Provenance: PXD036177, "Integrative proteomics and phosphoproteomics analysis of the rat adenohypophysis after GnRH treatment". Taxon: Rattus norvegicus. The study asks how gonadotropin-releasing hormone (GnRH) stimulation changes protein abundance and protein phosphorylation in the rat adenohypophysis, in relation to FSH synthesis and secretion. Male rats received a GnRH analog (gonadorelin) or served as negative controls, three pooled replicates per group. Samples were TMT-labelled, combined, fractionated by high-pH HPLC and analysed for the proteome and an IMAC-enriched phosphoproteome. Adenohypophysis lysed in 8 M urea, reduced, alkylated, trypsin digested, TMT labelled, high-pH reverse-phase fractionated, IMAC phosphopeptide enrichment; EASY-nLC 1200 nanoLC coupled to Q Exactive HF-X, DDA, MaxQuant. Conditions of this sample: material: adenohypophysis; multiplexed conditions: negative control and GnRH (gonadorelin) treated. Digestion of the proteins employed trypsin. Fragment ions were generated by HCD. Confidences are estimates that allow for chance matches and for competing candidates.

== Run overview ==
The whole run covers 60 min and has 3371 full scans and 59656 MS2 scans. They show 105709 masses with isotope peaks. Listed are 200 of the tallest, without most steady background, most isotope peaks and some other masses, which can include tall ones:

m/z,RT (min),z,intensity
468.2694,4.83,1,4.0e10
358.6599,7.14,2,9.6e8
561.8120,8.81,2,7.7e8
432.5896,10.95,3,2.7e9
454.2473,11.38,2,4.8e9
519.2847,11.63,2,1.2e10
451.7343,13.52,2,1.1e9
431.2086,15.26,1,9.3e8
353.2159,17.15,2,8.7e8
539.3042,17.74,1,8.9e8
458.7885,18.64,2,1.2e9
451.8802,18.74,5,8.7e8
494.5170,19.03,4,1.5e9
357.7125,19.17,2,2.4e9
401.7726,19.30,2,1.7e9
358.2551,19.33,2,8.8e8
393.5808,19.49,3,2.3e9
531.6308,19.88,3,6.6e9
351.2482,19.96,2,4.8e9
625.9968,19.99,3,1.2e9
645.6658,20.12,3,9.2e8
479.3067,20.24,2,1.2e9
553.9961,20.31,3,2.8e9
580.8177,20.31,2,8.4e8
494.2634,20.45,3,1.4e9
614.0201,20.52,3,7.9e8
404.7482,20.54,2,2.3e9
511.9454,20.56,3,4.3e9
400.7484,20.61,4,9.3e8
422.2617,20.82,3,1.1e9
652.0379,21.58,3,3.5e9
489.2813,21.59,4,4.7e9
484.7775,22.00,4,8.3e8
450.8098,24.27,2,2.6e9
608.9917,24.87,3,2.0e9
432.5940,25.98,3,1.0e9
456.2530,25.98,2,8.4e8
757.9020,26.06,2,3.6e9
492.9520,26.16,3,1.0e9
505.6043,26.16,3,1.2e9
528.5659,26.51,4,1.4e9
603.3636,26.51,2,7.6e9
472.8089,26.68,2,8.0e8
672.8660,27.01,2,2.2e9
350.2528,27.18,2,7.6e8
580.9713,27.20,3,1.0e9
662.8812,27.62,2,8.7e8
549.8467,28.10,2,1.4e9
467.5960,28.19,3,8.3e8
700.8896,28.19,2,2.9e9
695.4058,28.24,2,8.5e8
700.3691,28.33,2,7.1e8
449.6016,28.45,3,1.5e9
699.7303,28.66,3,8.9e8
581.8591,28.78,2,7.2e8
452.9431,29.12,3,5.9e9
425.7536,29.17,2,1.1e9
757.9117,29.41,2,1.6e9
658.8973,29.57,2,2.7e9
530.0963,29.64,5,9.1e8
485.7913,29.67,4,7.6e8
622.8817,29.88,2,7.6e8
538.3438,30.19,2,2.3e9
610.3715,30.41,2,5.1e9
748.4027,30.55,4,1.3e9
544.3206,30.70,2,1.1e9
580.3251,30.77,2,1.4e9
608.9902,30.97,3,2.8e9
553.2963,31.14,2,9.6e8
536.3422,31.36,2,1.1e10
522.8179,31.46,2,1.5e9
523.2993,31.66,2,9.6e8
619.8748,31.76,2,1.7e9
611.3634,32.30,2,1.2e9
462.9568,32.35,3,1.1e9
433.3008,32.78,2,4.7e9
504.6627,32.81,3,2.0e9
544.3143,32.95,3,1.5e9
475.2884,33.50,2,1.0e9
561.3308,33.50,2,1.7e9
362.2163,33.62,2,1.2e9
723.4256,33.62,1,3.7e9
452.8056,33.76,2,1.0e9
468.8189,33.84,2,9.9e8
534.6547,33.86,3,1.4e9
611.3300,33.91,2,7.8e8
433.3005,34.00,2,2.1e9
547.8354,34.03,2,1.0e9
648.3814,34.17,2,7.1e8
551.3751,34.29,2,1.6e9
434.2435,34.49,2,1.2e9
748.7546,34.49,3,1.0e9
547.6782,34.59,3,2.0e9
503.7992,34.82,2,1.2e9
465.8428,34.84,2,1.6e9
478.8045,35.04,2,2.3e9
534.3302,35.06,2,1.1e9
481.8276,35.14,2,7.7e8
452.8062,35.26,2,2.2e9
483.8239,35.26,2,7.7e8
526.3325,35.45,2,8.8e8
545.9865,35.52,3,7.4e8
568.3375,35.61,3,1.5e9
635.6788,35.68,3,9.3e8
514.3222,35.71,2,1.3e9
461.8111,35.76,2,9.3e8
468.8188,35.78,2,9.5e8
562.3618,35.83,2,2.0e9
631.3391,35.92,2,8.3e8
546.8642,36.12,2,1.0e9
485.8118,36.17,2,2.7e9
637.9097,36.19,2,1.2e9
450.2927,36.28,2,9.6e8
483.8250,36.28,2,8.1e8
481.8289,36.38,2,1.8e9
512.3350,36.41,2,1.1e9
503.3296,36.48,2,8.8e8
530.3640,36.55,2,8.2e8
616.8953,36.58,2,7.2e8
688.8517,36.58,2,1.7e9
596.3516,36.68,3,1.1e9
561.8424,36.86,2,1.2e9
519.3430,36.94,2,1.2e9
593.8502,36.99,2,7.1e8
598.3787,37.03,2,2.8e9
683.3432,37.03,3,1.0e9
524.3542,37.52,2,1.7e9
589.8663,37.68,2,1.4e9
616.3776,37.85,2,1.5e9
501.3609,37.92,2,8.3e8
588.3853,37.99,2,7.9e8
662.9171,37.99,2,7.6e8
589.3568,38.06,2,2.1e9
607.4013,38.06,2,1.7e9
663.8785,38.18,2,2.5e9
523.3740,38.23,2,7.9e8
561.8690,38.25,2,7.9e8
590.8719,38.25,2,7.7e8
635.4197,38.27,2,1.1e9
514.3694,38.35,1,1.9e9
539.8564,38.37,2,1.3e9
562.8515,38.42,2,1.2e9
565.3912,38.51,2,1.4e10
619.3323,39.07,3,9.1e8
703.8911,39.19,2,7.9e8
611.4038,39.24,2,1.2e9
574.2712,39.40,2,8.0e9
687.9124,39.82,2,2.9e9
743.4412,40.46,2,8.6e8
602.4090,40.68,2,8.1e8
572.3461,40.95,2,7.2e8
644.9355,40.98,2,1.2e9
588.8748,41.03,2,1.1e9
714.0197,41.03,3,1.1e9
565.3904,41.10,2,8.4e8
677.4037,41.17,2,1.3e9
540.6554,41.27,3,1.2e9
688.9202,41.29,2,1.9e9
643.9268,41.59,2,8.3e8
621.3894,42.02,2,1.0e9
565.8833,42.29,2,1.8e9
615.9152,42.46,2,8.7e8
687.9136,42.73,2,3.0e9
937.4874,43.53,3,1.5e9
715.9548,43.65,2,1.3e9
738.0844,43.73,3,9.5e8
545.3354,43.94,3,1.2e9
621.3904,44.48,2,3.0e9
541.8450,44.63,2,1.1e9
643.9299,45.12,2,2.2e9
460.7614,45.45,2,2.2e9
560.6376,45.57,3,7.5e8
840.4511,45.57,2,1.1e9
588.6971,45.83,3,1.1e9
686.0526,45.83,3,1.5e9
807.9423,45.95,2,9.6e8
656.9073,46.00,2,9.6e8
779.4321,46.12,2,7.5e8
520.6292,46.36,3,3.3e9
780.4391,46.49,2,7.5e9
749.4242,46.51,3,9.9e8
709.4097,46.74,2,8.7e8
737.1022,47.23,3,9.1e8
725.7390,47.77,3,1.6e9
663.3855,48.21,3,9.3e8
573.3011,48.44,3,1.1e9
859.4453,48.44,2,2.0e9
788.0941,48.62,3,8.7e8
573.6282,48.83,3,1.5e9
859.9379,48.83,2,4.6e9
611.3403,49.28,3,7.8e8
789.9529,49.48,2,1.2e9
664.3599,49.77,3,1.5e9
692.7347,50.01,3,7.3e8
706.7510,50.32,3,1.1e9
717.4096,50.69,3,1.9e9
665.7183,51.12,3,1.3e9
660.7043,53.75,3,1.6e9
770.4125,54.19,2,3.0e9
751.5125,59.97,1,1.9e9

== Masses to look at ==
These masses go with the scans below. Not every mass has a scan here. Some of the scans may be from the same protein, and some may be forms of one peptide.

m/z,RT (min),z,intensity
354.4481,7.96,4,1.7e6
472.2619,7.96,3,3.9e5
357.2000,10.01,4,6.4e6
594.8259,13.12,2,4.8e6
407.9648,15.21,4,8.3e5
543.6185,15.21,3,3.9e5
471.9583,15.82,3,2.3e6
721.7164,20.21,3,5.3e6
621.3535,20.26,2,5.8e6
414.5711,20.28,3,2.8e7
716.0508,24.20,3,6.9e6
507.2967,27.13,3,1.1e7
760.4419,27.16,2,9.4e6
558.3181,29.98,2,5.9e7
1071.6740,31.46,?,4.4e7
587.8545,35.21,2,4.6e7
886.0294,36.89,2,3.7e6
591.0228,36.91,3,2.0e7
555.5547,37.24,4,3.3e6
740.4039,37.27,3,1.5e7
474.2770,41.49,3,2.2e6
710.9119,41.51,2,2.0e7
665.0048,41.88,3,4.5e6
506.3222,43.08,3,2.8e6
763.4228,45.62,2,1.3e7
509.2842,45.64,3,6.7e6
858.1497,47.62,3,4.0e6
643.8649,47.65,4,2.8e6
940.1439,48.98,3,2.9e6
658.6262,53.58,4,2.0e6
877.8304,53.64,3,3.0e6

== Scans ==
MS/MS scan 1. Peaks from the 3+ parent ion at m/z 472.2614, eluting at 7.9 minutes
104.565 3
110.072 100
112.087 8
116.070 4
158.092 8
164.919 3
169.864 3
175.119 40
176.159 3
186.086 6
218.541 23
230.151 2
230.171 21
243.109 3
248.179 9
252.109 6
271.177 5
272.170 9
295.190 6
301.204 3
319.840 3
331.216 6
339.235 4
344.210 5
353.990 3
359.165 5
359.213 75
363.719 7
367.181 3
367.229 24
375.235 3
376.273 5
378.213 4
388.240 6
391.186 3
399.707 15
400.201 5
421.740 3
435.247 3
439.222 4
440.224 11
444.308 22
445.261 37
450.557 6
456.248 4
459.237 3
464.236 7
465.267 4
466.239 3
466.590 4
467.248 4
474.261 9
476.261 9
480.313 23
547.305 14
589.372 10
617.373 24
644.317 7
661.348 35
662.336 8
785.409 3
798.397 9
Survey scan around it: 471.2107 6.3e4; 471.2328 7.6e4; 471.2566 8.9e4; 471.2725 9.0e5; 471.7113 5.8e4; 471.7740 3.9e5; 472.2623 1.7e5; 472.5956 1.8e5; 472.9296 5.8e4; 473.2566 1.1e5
Peak identities: imm H = 110.072, imm R-NH3 = 112.087, y1-NH3 = 158.092, y1 = 175.119, internal-NA = 186.086, intact tag = 230.171, internal-NAG = 243.109, internal-HN = 252.109, a1 = 339.235, b1 = 367.229, y7-NH3++ = 391.186, y7++ = 399.707, y4-NH3 = 459.237, precursor-NH3+++ = 466.590, y4 = 476.261, b2 = 480.313, y5 = 547.305, a3 = 589.372, b3 = 617.373, y6-NH3 = 644.317, y6 = 661.348, y7 = 798.397
Matches:
1. [TMT6plex]-HLHHNAGIMR (confidence 99%)
Protein: Golgin B1 (Golgb1, G3V6A8)

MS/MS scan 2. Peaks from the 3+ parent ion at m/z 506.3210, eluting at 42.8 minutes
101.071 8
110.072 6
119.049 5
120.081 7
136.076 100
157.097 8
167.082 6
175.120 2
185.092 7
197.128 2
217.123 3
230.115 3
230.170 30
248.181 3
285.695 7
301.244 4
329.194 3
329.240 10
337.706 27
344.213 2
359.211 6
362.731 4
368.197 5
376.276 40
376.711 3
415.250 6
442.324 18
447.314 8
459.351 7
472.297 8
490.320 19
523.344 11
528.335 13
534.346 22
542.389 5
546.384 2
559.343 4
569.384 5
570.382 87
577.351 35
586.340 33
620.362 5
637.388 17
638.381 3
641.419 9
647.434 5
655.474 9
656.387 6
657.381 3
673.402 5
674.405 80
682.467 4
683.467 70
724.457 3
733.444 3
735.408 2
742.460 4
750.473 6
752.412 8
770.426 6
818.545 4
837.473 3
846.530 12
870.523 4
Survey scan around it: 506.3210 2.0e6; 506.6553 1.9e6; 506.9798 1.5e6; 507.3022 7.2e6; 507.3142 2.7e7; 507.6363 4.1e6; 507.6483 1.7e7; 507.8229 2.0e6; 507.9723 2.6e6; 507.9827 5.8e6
Peak identities: imm Q = 101.071, intact tag = 230.170, b1 = 344.213, y1 = 376.276, b2 = 415.250, y2 = 447.314, b3 = 528.335, y3 = 534.346, b4 = 641.419, y4 = 647.434, b5-H2O = 724.457, b5 = 742.460, b6 = 870.523
Matches:
1. [TMT6plex]-NALLTQISAK[TMT6plex] (confidence 90%)
Protein: Golgin B1 (Golgb1, G3V6A8)
Likely interfering peptide: [TMT6plex]-VLQLYPSNK[TMT6plex] (3+), giving b2 = 442.324, y2 = 490.320, b3 = 570.382, y3 = 577.351, y4 = 674.405, b4 = 683.467, y5 = 837.473, b5 = 846.530

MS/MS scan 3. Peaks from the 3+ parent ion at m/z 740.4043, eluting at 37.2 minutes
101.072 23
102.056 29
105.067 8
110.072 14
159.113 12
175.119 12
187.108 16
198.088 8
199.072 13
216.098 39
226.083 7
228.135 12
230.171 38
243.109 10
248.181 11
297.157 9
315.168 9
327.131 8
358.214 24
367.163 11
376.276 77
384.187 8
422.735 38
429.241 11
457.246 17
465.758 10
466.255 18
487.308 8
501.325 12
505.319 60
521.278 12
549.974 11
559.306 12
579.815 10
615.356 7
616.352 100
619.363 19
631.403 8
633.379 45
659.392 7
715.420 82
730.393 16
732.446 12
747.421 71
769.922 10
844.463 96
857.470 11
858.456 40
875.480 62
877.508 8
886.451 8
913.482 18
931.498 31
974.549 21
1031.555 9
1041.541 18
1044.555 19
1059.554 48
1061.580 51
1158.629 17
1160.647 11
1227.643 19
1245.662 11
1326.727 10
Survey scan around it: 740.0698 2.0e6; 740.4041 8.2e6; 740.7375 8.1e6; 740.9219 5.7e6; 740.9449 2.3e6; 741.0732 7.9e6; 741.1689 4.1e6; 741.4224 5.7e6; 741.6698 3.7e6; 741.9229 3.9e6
Peak identities: imm Q = 101.072, imm E = 102.056, internal-VS-CO = 159.113, internal-VS = 187.108, internal-SQ-H2O = 198.088, internal-SQ = 216.098, internal-QV = 228.135, intact tag = 230.171, internal-QN = 243.109, internal-SQV-H2O = 297.157, internal-SQV = 315.168, y1 = 376.276, y5-H2O++ = 429.241, y2-H2O = 487.308, b3 = 501.325, y2 = 505.319, b4 = 616.352, y3 = 633.379, b5 = 715.420, y4-NH3 = 730.393, y4 = 747.421, b6 = 844.463, y5-H2O = 857.470, y5-NH3 = 858.456, y5 = 875.480, y14-H2O++ = 886.451, b7-H2O = 913.482, b7 = 931.498, y6 = 974.549, a8 = 1031.555, b8-H2O = 1041.541, y7-NH3 = 1044.555, b8 = 1059.554, y7 = 1061.580, b9 = 1158.629, y8 = 1160.647, b10-H2O = 1227.643, b10 = 1245.662
Matches:
1. [TMT6plex]-SLADVESQVSVQNQEK[TMT6plex] (confidence 99%)
Protein: Golgin B1 (Golgb1, G3V6A8)

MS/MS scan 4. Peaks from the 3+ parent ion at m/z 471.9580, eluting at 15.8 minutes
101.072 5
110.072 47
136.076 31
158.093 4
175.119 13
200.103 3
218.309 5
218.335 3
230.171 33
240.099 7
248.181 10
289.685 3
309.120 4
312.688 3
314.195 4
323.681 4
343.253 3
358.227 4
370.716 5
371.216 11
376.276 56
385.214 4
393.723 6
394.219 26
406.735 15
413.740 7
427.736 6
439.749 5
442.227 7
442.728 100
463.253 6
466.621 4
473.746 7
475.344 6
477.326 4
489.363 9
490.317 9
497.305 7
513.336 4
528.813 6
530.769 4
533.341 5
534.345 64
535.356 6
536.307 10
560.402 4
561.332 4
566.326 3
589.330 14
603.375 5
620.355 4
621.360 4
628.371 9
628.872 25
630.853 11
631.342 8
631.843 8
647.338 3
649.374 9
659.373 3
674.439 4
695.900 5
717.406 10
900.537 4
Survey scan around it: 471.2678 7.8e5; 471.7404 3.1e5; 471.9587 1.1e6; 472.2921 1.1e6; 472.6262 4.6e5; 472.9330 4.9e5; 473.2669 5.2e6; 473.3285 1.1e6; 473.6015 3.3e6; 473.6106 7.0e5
Peak identities: imm Q = 101.072, intact tag = 230.171, b1 = 358.227, b4++ = 370.716, y1 = 376.276, b5++ = 427.736, b6++ = 463.253, y2 = 489.363, b2-NH3 = 497.305, y7++ = 528.813, y3 = 560.402, y4 = 674.439, y6 = 900.537
Matches:
1. [TMT6plex]-QRPENALK[TMT6plex] (confidence 99%)
Protein: Eukaryotic translation initiation factor 3 subunit A (Eif3a, Q1JU68)

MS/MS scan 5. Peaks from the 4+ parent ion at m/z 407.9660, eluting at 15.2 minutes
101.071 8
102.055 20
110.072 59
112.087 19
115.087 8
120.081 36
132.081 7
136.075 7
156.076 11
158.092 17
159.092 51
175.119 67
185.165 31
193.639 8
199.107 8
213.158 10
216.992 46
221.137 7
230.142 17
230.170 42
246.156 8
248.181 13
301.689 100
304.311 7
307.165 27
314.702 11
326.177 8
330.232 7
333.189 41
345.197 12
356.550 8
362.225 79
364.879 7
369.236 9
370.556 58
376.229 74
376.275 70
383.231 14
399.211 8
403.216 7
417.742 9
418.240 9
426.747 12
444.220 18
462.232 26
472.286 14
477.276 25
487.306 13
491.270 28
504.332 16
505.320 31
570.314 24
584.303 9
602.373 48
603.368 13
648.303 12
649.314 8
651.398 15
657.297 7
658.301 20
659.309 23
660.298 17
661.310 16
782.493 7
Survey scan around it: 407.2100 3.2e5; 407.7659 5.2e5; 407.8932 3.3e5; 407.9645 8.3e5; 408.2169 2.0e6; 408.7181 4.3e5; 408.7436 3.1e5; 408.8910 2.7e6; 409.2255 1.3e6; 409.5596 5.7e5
Peak identities: imm E = 102.055, imm H = 110.072, imm R-NH3 = 112.087, y1-NH3 = 158.092, imm W = 159.092, y1 = 175.119, b1++ = 193.639, intact tag = 230.170, y2 = 246.156, b3++ = 314.702, y3 = 333.189, b4++ = 383.231, b5-H2O++ = 417.742, b5-NH3++ = 418.240, b5++ = 426.747, y4-H2O = 444.220, y4 = 462.232, b6++ = 491.270, b7++ = 584.303, y5 = 648.303
Matches:
1. [TMT6plex]-RLEHSEWESAR (confidence 99%)
Protein: Golgin B1 (Golgb1, G3V6A8)

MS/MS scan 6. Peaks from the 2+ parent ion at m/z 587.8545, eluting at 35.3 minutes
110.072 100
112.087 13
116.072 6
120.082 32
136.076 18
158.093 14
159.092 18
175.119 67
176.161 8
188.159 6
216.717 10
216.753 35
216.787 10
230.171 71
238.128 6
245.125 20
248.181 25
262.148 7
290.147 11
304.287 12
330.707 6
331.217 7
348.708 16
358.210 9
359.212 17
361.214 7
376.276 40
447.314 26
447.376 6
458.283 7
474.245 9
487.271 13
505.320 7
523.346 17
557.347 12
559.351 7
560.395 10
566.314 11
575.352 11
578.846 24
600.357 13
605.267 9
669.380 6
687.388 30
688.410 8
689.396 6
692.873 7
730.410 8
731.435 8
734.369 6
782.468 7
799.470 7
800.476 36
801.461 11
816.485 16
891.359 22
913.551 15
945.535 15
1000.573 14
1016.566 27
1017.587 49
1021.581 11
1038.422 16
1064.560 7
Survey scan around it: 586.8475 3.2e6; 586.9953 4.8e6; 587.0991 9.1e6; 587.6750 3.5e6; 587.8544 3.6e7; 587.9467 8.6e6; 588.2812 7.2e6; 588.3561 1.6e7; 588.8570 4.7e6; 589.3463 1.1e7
Peak identities: imm R-NH3 = 112.087, y1-NH3 = 158.093, y1 = 175.119, intact tag = 230.171, y2-NH3 = 245.125, y2 = 262.148, a1 = 331.217, y3-NH3 = 358.210, b1 = 359.212, b2 = 487.271, y5-H2O = 557.347, y5 = 575.352, precursor-H2O++ = 578.846, b3 = 600.357, b4-H2O = 669.380, b4 = 687.388, b5-H2O = 782.468, y7-NH3 = 799.470, b5 = 800.476, y7 = 816.485, b6 = 913.551, b7 = 1000.573
Matches:
1. [TMT6plex]-EQLSLLSR (confidence 99%)
Protein: Golgin B1 (Golgb1, G3V6A8)

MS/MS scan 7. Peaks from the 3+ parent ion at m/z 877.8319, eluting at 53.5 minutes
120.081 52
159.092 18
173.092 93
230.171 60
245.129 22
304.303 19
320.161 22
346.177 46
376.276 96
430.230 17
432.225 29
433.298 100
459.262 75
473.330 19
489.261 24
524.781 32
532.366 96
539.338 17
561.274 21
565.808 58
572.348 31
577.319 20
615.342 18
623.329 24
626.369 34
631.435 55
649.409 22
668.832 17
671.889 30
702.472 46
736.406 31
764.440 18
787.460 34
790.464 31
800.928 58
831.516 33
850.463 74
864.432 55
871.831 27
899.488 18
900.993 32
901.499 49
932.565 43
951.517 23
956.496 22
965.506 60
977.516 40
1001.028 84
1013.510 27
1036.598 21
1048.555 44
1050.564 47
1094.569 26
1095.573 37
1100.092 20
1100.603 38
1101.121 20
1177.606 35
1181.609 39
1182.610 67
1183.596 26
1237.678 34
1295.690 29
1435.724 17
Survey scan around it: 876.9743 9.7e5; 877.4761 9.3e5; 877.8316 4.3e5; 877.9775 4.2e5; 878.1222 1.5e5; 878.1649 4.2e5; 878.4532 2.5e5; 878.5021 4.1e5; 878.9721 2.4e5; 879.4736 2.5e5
Peak identities: intact tag = 230.171, y1 = 376.276, b2 = 432.225, y2 = 433.298, y3 = 532.366, b3 = 561.274, b6++ = 565.808, b7++ = 615.342, y4 = 631.435, b8++ = 671.889, y5 = 702.472, b9++ = 736.406, b10++ = 800.928, y6 = 831.516, b11++ = 850.463, precursor-H2O+++ = 871.831, b12++ = 900.993, b12++ M+1 = 901.499, y7 = 932.565, b13-H2O++ = 956.496, b13++ = 965.506, b14++ = 1001.028, b15++ = 1050.564, b16++ = 1100.092, b16++ M+1 = 1100.603
Matches:
1. [TMT6plex]-SDEPK[TMT6plex]DVIEEVTEAVVGK[TMT6plex] (confidence 99%)
Protein: Golgin B1 (Golgb1, G3V6A8)

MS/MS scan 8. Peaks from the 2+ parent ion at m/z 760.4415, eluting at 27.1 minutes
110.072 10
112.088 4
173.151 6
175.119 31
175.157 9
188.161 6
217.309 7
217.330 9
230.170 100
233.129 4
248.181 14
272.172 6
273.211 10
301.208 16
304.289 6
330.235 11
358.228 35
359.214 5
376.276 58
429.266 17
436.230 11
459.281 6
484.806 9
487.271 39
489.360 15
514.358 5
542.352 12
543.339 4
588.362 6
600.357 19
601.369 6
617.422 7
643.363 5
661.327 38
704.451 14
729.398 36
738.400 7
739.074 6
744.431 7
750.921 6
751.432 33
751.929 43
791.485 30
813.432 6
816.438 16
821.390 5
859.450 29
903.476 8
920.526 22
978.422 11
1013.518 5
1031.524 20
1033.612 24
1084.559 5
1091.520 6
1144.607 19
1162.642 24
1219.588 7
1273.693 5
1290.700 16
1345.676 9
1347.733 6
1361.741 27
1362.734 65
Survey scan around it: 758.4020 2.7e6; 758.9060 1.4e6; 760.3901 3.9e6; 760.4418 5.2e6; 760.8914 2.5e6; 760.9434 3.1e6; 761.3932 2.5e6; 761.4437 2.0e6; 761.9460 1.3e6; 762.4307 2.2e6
Peak identities: intact tag = 230.170, a1 = 330.235, b1 = 358.228, y1 = 376.276, a2 = 459.281, b2 = 487.271, y2 = 489.360, b3 = 600.357, y3 = 617.422, y4 = 704.451, b4 = 729.398, precursor-H2O++ = 751.432, precursor-NH3++ = 751.929, y5 = 791.485, b5 = 816.438, y6 = 920.526, b7-H2O = 1013.518, b7 = 1031.524, y7 = 1033.612, b8 = 1144.607, y8 = 1162.642
Matches:
1. [TMT6plex]-QELESSQLK[TMT6plex] (confidence 99%)
Protein: Golgin B1 (Golgb1, G3V6A8)

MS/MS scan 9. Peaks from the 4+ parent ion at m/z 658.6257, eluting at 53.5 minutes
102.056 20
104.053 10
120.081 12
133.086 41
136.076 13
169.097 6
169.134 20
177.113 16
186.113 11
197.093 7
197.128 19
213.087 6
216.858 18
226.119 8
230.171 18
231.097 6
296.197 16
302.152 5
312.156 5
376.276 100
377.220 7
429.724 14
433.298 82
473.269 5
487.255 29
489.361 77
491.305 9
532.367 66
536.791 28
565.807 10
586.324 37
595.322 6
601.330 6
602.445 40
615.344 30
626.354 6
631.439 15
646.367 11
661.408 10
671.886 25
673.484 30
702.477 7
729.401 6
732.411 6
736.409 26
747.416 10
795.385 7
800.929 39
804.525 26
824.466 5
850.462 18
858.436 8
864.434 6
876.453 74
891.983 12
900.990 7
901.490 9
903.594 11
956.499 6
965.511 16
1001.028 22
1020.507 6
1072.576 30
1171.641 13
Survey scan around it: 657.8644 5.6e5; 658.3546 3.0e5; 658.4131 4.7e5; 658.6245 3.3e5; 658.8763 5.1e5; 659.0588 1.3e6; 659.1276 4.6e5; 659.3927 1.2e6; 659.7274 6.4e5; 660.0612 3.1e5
The same neutral mass as scan 7, in a different charge state and at about the same time. Shared peaks include that scan's b12++, b13++, b14++, y1, y2, y3, y4 and y5.
Peak identities: imm E = 102.056, intact tag = 230.171, y1 = 376.276, y2 = 433.298, y3 = 532.367, b6++ = 565.807, b7++ = 615.344, y4 = 631.439, b8++ = 671.886, y5 = 702.477, b9++ = 736.409, b10++ = 800.929, b11++ = 850.462, b12-H2O++ = 891.983, b12++ = 900.990, b12++ M+1 = 901.490, b13-H2O++ = 956.499, b13++ = 965.511, b14++ = 1001.028
Matches:
1. [TMT6plex]-SDEPK[TMT6plex]DVIEEVTEAVVGK[TMT6plex] (confidence 99%)
Protein: Golgin B1 (Golgb1, G3V6A8)
Likely interfering peptide: [TMT6plex]-DSTLTEPVVMALLK[TMT6plex] (3+), giving y2 = 489.361, y3 = 602.445, b4 = 646.367, y4 = 673.484, b5 = 747.416, y5 = 804.525, b6 = 876.453, y6 = 903.594, b8 = 1072.576, b9 = 1171.641

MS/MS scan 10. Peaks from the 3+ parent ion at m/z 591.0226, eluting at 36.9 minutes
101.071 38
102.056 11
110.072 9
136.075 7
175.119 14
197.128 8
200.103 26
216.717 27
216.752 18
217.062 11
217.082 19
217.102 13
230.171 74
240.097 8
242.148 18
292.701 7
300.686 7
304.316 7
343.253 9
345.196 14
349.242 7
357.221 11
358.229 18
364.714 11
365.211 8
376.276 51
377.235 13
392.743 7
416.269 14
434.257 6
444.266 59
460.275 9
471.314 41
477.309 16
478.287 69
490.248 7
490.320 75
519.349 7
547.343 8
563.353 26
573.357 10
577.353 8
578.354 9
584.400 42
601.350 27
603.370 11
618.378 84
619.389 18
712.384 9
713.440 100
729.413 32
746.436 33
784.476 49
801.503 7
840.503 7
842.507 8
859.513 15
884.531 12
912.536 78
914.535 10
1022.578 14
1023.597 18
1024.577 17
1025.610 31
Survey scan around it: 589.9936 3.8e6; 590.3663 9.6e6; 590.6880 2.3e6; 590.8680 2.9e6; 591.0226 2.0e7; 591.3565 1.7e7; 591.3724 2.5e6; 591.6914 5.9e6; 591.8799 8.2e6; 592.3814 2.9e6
Peak identities: imm Q = 101.071, imm E = 102.056, internal-AQ = 200.103, intact tag = 230.171, internal-QL = 242.148, b1 = 358.229, y4-NH3++ = 365.211, y1 = 376.276, b2 = 471.314, y2 = 490.320, b3 = 584.400, y3-NH3 = 601.350, y3 = 618.378, b4 = 713.440, y4-NH3 = 729.413, y4 = 746.436, b5 = 784.476, y5 = 859.513, b6 = 912.536, b7 = 1025.610
Matches:
1. [TMT6plex]-QLLEAQLQQNK[TMT6plex] (confidence 99%)
Protein: Golgin B1 (Golgb1, G3V6A8)

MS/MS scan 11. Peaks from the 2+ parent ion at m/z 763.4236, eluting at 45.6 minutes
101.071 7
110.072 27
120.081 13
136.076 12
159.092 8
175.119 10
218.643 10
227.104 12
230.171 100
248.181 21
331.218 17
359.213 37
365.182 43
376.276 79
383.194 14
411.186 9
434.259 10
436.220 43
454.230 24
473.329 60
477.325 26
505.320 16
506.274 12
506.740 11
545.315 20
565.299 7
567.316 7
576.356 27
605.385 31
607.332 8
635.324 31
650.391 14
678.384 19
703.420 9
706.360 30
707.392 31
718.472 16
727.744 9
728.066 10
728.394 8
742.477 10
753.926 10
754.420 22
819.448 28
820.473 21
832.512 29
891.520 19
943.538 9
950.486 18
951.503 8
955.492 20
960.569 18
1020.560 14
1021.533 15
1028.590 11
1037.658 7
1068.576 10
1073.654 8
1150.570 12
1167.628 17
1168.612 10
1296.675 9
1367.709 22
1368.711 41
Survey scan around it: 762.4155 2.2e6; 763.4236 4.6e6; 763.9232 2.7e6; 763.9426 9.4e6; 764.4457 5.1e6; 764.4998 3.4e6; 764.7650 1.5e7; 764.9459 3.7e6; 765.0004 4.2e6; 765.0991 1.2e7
Peak identities: imm F = 120.081, intact tag = 230.171, a1 = 331.218, b1 = 359.213, y1 = 376.276, y2 = 505.320, b2 = 506.274, y3 = 576.356, a3 = 607.332, b3 = 635.324, b4 = 706.360, y4 = 707.392, precursor-H2O++ = 754.420, b5 = 819.448, y5 = 820.473, y6 = 891.520, b6 = 950.486, y7 = 1020.560, b7 = 1021.533, b8 = 1150.570, y8 = 1167.628
Matches:
1. [TMT6plex]-EFEALMAEK[TMT6plex] (confidence 99%)
Protein: Golgin B1 (Golgb1, G3V6A8)

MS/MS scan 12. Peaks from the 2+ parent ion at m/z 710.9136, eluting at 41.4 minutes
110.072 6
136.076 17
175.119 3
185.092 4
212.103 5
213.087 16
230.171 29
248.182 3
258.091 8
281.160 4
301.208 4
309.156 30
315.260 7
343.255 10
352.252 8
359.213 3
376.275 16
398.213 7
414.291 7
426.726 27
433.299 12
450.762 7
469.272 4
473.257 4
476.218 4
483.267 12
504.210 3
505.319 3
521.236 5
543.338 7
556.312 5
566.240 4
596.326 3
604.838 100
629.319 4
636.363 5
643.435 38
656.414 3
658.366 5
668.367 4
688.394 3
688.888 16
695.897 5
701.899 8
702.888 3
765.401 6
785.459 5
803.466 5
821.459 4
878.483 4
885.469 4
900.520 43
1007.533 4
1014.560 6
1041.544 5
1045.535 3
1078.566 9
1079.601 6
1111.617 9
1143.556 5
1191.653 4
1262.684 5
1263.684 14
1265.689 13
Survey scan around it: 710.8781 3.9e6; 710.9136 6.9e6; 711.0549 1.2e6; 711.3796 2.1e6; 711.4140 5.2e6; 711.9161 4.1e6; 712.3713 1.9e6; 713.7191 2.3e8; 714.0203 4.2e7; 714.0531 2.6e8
Peak identities: intact tag = 230.171, a1 = 315.260, b1 = 343.255, y1 = 376.275, b2 = 414.291, y2 = 505.319, b3 = 543.338, y3 = 636.363, b4 = 656.414, precursor-H2O++ = 701.899, y4 = 765.401, b5 = 785.459, y5 = 878.483, y6 = 1007.533, b7 = 1045.535, y7 = 1078.566
Matches:
1. [TMT6plex]-IAELEMEK[TMT6plex] (confidence 99%)
Protein: Golgin B1 (Golgb1, G3V6A8)

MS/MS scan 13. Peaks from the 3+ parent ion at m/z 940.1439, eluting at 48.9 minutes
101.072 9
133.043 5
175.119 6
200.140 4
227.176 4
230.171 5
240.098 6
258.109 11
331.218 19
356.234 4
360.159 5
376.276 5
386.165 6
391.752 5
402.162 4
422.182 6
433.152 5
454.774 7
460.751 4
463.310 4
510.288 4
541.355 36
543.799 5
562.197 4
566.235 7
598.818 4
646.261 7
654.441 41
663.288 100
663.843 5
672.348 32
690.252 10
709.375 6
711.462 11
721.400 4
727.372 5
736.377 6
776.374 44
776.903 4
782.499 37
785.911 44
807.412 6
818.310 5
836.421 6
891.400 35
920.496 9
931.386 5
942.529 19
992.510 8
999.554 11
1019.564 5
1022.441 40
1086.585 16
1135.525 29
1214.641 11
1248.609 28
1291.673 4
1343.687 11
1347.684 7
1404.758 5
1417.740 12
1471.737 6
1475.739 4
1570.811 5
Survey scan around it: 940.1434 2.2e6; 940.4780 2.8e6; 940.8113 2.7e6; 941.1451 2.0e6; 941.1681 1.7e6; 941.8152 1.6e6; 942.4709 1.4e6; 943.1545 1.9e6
Peak identities: imm Q = 101.072, imm C(cam) = 133.043, y1 = 175.119, internal-II = 227.176, intact tag = 230.171, internal-QE-H2O = 240.098, internal-QE = 258.109, b1 = 331.218, internal-LMD = 360.159, internal-QEQ = 386.165, internal-GSQE = 402.162, y3 = 422.182, internal-C[Carbamidomethyl]GSQ = 433.152, b3 = 541.355, y5 = 566.235, y6-NH3 = 646.261, b4 = 654.441, y6 = 663.288, b5 = 711.462, y7 = 776.374, b6 = 782.499, y8 = 891.400, b7 = 942.529, b8 = 999.554, y9 = 1022.441, b9 = 1086.585, y10 = 1135.525, b10 = 1214.641, y11 = 1248.609, b11 = 1343.687, y12 = 1347.684, b12 = 1471.737, y13 = 1475.739, b13 = 1570.811
Matches:
1. [TMT6plex]-TPIIGAC[Carbamidomethyl]GSQEQVLLMDLPGSSC[Carbamidomethyl]R (confidence 99%)
Protein: Golgin B1 (Golgb1, G3V6A8)

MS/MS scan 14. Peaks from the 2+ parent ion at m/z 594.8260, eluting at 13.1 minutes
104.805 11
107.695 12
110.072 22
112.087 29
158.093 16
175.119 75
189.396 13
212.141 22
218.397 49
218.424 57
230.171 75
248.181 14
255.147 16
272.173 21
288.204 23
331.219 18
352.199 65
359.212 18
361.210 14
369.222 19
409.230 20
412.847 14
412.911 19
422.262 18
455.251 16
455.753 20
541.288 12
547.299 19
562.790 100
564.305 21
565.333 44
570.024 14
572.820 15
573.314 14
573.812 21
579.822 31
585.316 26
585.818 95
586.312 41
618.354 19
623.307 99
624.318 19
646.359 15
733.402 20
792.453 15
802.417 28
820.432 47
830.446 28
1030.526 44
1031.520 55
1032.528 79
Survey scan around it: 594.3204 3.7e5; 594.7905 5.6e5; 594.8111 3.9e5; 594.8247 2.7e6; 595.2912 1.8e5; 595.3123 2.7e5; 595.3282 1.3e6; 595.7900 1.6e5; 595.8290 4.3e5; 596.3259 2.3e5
Peak identities: imm R-NH3 = 112.087, y1-NH3 = 158.093, y1 = 175.119, intact tag = 230.171, y2-NH3 = 255.147, y2 = 272.173, a1 = 331.219, y3-NH3 = 352.199, b1 = 359.212, y3 = 369.222, b3 = 547.299, precursor-H2O++ = 585.818, precursor-NH3++ = 586.312, b4 = 646.359, b5 = 733.402, b6-H2O = 802.417, b6 = 820.432, y8 = 830.446
Matches:
1. [TMT6plex]-ETSVSSPPR (confidence 99%)
Protein: Golgin B1 (Golgb1, G3V6A8)

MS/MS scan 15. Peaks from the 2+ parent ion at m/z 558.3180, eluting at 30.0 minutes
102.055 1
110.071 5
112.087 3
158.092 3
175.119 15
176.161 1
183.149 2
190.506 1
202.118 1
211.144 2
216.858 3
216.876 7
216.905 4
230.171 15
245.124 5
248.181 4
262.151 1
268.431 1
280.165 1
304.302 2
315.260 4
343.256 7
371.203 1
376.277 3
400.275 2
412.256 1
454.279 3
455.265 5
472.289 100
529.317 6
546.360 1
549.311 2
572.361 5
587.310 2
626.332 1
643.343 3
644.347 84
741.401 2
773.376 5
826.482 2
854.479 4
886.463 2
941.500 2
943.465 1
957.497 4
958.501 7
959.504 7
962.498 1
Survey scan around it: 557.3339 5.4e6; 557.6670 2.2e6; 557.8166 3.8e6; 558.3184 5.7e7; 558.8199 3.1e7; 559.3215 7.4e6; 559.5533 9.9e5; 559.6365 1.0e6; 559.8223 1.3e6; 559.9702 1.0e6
Peak identities: imm E = 102.055, imm R-NH3 = 112.087, y1-NH3 = 158.092, y1 = 175.119, internal-PL-CO = 183.149, internal-PL = 211.144, intact tag = 230.171, y2-NH3 = 245.124, y2 = 262.151, a1 = 315.260, b1 = 343.256, b2 = 400.275, y4-H2O = 454.279, y4-NH3 = 455.265, y4 = 472.289, b3 = 529.317, precursor-H2O++ = 549.311, y5 = 587.310, b4-H2O = 626.332, b4 = 644.347, b5 = 741.401, y7 = 773.376, a6 = 826.482, b6 = 854.479, b7 = 941.500
Matches:
1. [TMT6plex]-LGEDPLSR (confidence 99%)
Protein: Eukaryotic translation initiation factor 3 subunit A (Eif3a, Q1JU68)

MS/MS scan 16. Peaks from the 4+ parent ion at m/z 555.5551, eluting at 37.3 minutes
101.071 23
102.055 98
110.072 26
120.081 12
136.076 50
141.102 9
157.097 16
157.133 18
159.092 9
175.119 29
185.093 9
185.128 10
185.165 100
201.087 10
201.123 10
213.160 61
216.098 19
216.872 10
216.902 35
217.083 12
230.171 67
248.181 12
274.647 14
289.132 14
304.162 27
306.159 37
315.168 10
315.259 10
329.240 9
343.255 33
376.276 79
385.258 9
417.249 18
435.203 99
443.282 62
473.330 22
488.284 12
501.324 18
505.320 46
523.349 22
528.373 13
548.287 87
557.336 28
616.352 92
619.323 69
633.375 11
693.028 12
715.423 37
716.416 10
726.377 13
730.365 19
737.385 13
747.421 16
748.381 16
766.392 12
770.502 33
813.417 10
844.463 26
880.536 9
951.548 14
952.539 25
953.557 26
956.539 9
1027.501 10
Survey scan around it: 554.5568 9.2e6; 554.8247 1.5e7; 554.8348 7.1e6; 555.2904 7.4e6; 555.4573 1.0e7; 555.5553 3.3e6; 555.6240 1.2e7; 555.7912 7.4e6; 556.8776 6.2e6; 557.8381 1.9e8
Same neutral mass as scan 3, at another charge and at about the same time. Shared peaks include scan 3's b3, b4, b5, b6, y1, y2, y3 and y4.
Peak identities: imm Q = 101.071, imm E = 102.055, intact tag = 230.171, internal-SQV = 315.168, y1 = 376.276, a3 = 473.330, b3 = 501.324, y2 = 505.320, b4 = 616.352, y3 = 633.375, b5 = 715.423, y4 = 747.421, b6 = 844.463, y6-H2O = 956.539
Matches:
1. [TMT6plex]-SLADVESQVSVQNQEK[TMT6plex] (confidence 99%)
Protein: Golgin B1 (Golgb1, G3V6A8)

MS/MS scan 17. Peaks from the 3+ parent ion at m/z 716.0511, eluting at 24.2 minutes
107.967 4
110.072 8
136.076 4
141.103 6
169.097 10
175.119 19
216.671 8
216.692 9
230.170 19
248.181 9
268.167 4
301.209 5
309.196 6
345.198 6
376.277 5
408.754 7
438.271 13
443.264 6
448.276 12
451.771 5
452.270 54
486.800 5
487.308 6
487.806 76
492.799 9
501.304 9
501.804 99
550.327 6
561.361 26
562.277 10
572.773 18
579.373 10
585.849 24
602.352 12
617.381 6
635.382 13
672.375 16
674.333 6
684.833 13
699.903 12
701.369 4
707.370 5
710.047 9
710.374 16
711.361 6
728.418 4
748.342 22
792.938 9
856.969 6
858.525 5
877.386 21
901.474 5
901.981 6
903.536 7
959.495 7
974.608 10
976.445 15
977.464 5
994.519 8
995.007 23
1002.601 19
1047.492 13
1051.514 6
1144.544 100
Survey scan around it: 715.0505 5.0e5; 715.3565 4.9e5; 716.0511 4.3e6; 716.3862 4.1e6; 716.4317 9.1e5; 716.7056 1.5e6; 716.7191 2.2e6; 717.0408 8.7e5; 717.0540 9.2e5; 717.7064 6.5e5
Peak identities: internal-PA-CO = 141.103, internal-PA = 169.097, y1 = 175.119, intact tag = 230.170, internal-VPA = 268.167, b1 = 345.198, b3++ = 408.754, b4-H2O++ = 443.264, b4++ = 452.270, b5-H2O++ = 492.799, b5++ = 501.804, b6++ = 550.327, y5 = 562.277, y11++ = 572.773, b7++ = 585.849, b8++ = 635.382, b9++ = 699.903, precursor-H2O+++ = 710.047, precursor-NH3+++ = 710.374, b10++ = 728.418, y7 = 748.342, b11++ = 792.938, b12++ = 856.969, y8 = 877.386, y15++ = 901.474, y15++ M+1 = 901.981, b4 = 903.536, a5 = 974.608, y9 = 976.445, b5 = 1002.601, y10 = 1047.492, y11 = 1144.544
Matches:
1. [TMT6plex]-DK[TMT6plex]NSVPAVEGEQAGMR (confidence 99%)
Protein: Golgin B1 (Golgb1, G3V6A8)

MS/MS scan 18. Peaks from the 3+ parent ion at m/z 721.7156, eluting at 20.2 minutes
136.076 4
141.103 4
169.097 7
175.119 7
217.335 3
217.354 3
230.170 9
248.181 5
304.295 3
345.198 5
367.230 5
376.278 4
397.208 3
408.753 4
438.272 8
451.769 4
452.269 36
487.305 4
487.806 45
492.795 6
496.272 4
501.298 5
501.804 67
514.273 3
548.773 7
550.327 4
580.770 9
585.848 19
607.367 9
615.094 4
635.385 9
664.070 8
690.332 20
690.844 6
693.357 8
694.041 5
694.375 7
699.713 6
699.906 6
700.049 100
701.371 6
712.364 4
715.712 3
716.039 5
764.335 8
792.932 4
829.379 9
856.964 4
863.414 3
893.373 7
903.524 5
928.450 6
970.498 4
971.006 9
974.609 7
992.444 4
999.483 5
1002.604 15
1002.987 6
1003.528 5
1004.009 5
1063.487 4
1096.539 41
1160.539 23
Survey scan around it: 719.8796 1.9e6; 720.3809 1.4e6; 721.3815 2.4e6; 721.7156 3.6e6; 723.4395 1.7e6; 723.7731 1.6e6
Peak identities: y1 = 175.119, intact tag = 230.170, b1 = 345.198, internal-PAVE = 397.208, b3++ = 408.753, b4++ = 452.269, b5-H2O++ = 492.795, b5++ = 501.804, y5-CH4SO = 514.273, y11-CH4SO++ = 548.773, b6++ = 550.327, y11++ = 580.770, b7++ = 585.848, b8++ = 635.385, b9++ = 699.906, precursor-CH4SO+++ = 700.049, precursor-NH3+++ = 715.712, y7 = 764.335, b11++ = 792.932, y8-CH4SO = 829.379, b12++ = 856.964, y8 = 893.373, b4 = 903.524, y9-CH4SO = 928.450, a5 = 974.609, y9 = 992.444, y10-CH4SO = 999.483, b5 = 1002.604, y10 = 1063.487, y11-CH4SO = 1096.539, y11 = 1160.539
Matches:
1. [TMT6plex]-DK[TMT6plex]NSVPAVEGEQAGM[Oxidation]R picked at isotope +1 (confidence 99%)
Protein: Golgin B1 (Golgb1, G3V6A8)

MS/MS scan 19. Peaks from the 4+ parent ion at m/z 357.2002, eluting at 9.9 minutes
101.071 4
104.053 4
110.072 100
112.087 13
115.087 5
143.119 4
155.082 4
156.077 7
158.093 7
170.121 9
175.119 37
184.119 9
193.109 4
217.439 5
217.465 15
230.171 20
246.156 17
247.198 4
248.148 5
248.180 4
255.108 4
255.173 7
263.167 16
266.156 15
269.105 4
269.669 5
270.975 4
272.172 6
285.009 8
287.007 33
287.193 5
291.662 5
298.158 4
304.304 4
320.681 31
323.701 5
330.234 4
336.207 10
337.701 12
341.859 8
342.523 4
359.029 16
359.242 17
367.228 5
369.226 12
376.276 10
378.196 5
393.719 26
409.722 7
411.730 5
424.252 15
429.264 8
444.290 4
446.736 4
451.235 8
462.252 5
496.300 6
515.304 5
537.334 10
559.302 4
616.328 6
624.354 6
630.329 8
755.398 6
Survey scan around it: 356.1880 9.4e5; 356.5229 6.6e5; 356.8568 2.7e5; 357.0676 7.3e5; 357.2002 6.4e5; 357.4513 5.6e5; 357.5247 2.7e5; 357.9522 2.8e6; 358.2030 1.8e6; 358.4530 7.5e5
Peak identities: imm R-NH3 = 112.087, y1-NH3 = 158.093, y1 = 175.119, intact tag = 230.171, y4++ = 263.167, y2 = 272.172, y5++ = 320.681, b4++ = 336.207, y3 = 369.226, y6++ = 378.196, b5++ = 393.719, b6++ = 451.235
Matches:
1. [TMT6plex]-RGLDDDRPPR (confidence 95%)
Protein: Eukaryotic translation initiation factor 3 subunit A (Eif3a, Q1JU68)
Likely interfering peptide: [TMT6plex]-HGIHMQHIAR (4+), giving y2 = 246.156, y3 = 359.242, b2 = 424.252, y4 = 496.300, b3 = 537.334, y6 = 755.398

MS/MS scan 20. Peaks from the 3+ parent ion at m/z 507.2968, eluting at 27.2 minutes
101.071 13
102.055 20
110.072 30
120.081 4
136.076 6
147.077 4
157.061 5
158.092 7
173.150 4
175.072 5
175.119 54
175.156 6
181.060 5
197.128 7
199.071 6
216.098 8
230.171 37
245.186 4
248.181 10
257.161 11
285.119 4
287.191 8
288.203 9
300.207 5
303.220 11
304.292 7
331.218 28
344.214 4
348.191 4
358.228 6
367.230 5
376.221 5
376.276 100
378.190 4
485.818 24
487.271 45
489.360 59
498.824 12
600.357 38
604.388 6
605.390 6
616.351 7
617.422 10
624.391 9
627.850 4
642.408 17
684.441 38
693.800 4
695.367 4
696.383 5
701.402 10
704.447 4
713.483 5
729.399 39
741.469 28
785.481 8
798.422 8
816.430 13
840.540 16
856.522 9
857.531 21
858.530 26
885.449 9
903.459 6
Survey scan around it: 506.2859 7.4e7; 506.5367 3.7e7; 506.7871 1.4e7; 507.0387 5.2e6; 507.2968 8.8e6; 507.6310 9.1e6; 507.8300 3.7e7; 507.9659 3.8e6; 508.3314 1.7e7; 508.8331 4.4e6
The same neutral mass as scan 8, in a different charge state and at about the same time. Shared peaks include that scan's b2, b3, b4, b5, y1, y2, y3 and y4.
Peak identities: imm Q = 101.071, imm E = 102.055, intact tag = 230.171, y2++ = 245.186, y4-NH3++ = 344.214, b1 = 358.228, y1 = 376.276, b2 = 487.271, y2 = 489.360, b3 = 600.357, y3 = 617.422, a4 = 701.402, y4 = 704.447, b4 = 729.399, b5-H2O = 798.422, b5 = 816.430, b6-H2O = 885.449, b6 = 903.459
Matches:
1. [TMT6plex]-QELESSQLK[TMT6plex] (confidence 99%)
Protein: Golgin B1 (Golgb1, G3V6A8)

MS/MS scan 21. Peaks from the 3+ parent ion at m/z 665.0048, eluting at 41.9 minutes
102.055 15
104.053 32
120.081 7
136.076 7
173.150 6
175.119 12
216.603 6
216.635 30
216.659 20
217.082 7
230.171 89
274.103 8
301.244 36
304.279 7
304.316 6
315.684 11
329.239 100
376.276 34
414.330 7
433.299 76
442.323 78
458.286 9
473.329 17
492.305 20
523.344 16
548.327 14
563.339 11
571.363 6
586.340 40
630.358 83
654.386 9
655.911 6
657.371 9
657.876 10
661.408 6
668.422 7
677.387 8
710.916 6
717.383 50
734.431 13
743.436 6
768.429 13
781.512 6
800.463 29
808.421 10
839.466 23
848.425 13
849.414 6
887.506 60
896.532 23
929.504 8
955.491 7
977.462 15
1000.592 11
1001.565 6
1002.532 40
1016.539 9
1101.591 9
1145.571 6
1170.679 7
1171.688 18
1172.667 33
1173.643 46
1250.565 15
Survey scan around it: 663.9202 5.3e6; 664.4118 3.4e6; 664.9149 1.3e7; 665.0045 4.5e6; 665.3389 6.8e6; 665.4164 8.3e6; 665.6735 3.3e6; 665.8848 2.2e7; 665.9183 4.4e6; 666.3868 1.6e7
Peak identities: imm E = 102.055, imm M = 104.053, y1 = 175.119, intact tag = 230.171, internal-SEG = 274.103, y6++ = 315.684, b2 = 458.286, b3 = 586.340, y6 = 630.358, b4 = 717.383, y7 = 743.436, y8 = 800.463, b5 = 848.425, y9 = 929.504, b6 = 977.462, y10 = 1016.539, y11 = 1145.571, b9 = 1250.565
Matches:
1. [TMT6plex]-EVQMMESEGLPSVTAR (confidence 95%)
Protein: Golgin B1 (Golgb1, G3V6A8)

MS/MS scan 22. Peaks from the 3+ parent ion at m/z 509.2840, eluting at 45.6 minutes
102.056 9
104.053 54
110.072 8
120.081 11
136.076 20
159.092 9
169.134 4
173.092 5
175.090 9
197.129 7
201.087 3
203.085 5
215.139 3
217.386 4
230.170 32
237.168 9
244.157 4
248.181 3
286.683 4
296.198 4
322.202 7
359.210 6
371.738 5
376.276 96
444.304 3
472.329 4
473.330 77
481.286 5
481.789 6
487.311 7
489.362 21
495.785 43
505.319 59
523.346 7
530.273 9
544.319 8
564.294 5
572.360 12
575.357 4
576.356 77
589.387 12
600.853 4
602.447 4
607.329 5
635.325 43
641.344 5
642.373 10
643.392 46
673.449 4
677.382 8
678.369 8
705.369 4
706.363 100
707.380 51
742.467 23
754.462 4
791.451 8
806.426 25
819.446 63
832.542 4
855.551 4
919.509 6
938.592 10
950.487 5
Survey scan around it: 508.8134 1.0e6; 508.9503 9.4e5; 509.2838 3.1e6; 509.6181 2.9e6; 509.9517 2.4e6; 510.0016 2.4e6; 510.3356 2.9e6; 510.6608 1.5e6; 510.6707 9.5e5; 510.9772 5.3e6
Same neutral mass as scan 11, at another charge and at about the same time. Recurring here: scan 11's b1, b3, b4, b5, b6, y1, y2 and y3.
Peak identities: imm E = 102.056, imm M = 104.053, imm F = 120.081, internal-EA-CO = 173.092, internal-MA-CO = 175.090, internal-EA = 201.087, internal-MA = 203.085, intact tag = 230.170, y2-H2O++ = 244.157, b1 = 359.210, y1 = 376.276, y2-H2O = 487.311, y2 = 505.319, y3 = 576.356, a3 = 607.329, b3 = 635.325, a4 = 678.369, b4 = 706.363, a5 = 791.451, b5 = 819.446, b6 = 950.487
Matches:
1. [TMT6plex]-EFEALMAEK[TMT6plex] (confidence 99%)
Protein: Golgin B1 (Golgb1, G3V6A8)
Likely interfering peptide: [TMT6plex]-TIQAVLTVPK[TMT6plex] (3+), giving b2 = 444.304, y2 = 473.330, b3 = 572.360, y4 = 673.449, b5 = 742.467, b6 = 855.551

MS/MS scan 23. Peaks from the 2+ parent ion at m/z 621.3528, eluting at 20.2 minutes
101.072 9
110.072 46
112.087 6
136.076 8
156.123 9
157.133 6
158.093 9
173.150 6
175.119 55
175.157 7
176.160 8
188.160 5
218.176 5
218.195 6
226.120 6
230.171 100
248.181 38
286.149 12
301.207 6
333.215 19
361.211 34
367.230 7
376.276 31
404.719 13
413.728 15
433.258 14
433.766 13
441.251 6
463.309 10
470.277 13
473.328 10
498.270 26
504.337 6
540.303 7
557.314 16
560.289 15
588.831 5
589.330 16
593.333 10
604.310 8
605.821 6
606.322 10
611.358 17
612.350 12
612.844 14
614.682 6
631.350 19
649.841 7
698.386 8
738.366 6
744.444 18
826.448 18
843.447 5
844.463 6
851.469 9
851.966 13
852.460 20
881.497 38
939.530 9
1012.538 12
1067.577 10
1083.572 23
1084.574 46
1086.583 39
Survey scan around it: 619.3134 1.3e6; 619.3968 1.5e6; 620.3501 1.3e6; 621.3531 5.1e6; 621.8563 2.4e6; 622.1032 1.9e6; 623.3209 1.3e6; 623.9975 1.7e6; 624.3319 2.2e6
Peak identities: imm Q = 101.072, imm H = 110.072, imm R-NH3 = 112.087, y1-NH3 = 158.093, y1 = 175.119, intact tag = 230.171, y2-NH3 = 286.149, a1 = 333.215, b1 = 361.211, b5-H2O++ = 404.719, b5++ = 413.728, y7++ = 441.251, b6++ = 470.277, b2 = 498.270, b3 = 611.358, precursor-H2O++ = 612.350, precursor-NH3++ = 612.844, y5 = 631.350, b4 = 698.386, y6 = 744.444, b5 = 826.448, y7 = 881.497, b6 = 939.530, b7 = 1067.577
Matches:
1. [TMT6plex]-MHLSQIQR (confidence 99%)
Protein: Eukaryotic translation initiation factor 3 subunit A (Eif3a, Q1JU68)

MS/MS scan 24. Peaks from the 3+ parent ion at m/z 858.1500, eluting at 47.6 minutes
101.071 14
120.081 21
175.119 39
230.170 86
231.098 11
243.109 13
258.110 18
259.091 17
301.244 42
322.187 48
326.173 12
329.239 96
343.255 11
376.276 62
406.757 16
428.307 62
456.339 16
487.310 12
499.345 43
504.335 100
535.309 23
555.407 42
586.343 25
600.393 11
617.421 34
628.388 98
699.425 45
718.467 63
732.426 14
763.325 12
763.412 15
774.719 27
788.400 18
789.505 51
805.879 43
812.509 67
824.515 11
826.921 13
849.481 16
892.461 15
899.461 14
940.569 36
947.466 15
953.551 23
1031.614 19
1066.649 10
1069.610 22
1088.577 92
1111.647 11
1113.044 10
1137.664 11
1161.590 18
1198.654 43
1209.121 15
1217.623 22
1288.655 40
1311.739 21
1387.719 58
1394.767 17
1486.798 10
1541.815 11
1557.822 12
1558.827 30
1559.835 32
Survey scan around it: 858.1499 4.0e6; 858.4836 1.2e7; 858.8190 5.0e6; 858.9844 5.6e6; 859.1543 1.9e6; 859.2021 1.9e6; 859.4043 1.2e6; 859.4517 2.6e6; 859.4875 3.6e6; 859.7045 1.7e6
Peak identities: imm Q = 101.071, intact tag = 230.170, y1 = 376.276, y2-NH3 = 487.310, y2 = 504.335, b3 = 586.343, y3-NH3 = 600.393, y3 = 617.421, b4 = 699.425, y4 = 718.467, y5 = 789.505, b5 = 812.509, b6 = 940.569, y7 = 1031.614, b7 = 1069.610, b8 = 1198.654, b9 = 1311.739, b10-H2O = 1394.767, y11-NH3 = 1486.798, b11 = 1541.815
Matches:
1. [TMT6plex]-QIDLLQEEITENQATIQK[TMT6plex] (confidence 98%)
Protein: Golgin B1 (Golgb1, G3V6A8)

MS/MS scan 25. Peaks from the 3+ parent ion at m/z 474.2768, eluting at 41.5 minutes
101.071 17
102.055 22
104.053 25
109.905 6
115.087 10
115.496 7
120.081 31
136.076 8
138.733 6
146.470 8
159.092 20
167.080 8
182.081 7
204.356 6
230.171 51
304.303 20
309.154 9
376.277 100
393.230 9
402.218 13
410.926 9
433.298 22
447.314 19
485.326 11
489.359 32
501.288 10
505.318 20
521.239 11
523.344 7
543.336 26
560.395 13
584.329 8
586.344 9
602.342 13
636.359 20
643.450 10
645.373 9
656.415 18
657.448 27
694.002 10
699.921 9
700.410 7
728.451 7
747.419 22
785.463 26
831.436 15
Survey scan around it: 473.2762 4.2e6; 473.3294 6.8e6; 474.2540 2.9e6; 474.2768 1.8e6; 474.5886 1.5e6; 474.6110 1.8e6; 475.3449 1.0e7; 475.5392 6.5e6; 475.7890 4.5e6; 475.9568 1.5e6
Same neutral mass as scan 12, at another charge and at about the same time. Shared peaks include scan 12's b3, b4, b5, y1, y2 and y3.
Peak identities: imm E = 102.055, imm M = 104.053, intact tag = 230.171, y1 = 376.277, y2 = 505.318, b3 = 543.336, y3 = 636.359, b4 = 656.415, b5 = 785.463
Matches:
1. [TMT6plex]-IAELEMEK[TMT6plex] (confidence 98%)
Protein: Golgin B1 (Golgb1, G3V6A8)

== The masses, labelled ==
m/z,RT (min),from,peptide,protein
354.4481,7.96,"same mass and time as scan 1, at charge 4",[TMT6plex]-HLHHNAGIMR,Golgb1
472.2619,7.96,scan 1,[TMT6plex]-HLHHNAGIMR,Golgb1
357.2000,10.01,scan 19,[TMT6plex]-RGLDDDRPPR,Eif3a
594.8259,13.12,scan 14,[TMT6plex]-ETSVSSPPR,Golgb1
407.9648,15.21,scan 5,[TMT6plex]-RLEHSEWESAR,Golgb1
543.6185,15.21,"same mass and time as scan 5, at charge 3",[TMT6plex]-RLEHSEWESAR,Golgb1
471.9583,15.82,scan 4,[TMT6plex]-QRPENALK[TMT6plex],Eif3a
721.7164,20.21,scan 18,[TMT6plex]-DK[TMT6plex]NSVPAVEGEQAGM[Oxidation]R picked at isotope +1,Golgb1
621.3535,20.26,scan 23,[TMT6plex]-MHLSQIQR,Eif3a
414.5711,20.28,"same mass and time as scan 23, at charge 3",[TMT6plex]-MHLSQIQR,Eif3a
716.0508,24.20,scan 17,[TMT6plex]-DK[TMT6plex]NSVPAVEGEQAGMR,Golgb1
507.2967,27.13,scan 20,[TMT6plex]-QELESSQLK[TMT6plex],Golgb1
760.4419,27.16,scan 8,[TMT6plex]-QELESSQLK[TMT6plex],Golgb1
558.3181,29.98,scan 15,[TMT6plex]-LGEDPLSR,Eif3a
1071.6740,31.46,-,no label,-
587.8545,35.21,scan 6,[TMT6plex]-EQLSLLSR,Golgb1
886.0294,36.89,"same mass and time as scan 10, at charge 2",[TMT6plex]-QLLEAQLQQNK[TMT6plex],Golgb1
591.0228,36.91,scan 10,[TMT6plex]-QLLEAQLQQNK[TMT6plex],Golgb1
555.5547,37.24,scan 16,[TMT6plex]-SLADVESQVSVQNQEK[TMT6plex],Golgb1
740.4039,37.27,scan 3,[TMT6plex]-SLADVESQVSVQNQEK[TMT6plex],Golgb1
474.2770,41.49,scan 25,[TMT6plex]-IAELEMEK[TMT6plex],Golgb1
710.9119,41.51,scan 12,[TMT6plex]-IAELEMEK[TMT6plex],Golgb1
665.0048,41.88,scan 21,[TMT6plex]-EVQMMESEGLPSVTAR,Golgb1
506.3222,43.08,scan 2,[TMT6plex]-NALLTQISAK[TMT6plex],Golgb1
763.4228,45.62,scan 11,[TMT6plex]-EFEALMAEK[TMT6plex],Golgb1
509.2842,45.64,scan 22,[TMT6plex]-EFEALMAEK[TMT6plex],Golgb1
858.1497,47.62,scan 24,[TMT6plex]-QIDLLQEEITENQATIQK[TMT6plex],Golgb1
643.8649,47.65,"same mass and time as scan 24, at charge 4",[TMT6plex]-QIDLLQEEITENQATIQK[TMT6plex],Golgb1
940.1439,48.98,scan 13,[TMT6plex]-TPIIGAC[Carbamidomethyl]GSQEQVLLMDLPGSSC[Carbamidomethyl]R,Golgb1
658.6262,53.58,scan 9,[TMT6plex]-SDEPK[TMT6plex]DVIEEVTEAVVGK[TMT6plex],Golgb1
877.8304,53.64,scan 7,[TMT6plex]-SDEPK[TMT6plex]DVIEEVTEAVVGK[TMT6plex],Golgb1

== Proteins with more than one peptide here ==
- Scans 1, 2, 3, 5, 6, 7, 8, 9, 10, 11, 12, 13, 14, 16, 17, 18, 20, 21, 22, 24 and 25: 15 peptides of Golgin B1 (Golgb1, G3V6A8). These scans cover residues 597-612, 620-635, 925-932, 1097-1114, 1131-1139, 1350-1358, 1497-1512, 1718-1726, 1756-1773, 1826-1833, 1848-1857, 2530-2540, 2656-2665 and 3149-3183 of its 3228 residues.
- Scans 4, 15, 19 and 23: 4 peptides of Eukaryotic translation initiation factor 3 subunit A (Eif3a, Q1JU68). These scans cover residues 6-13, 203-210, 878-885 and 1020-1029 of its 1354 residues.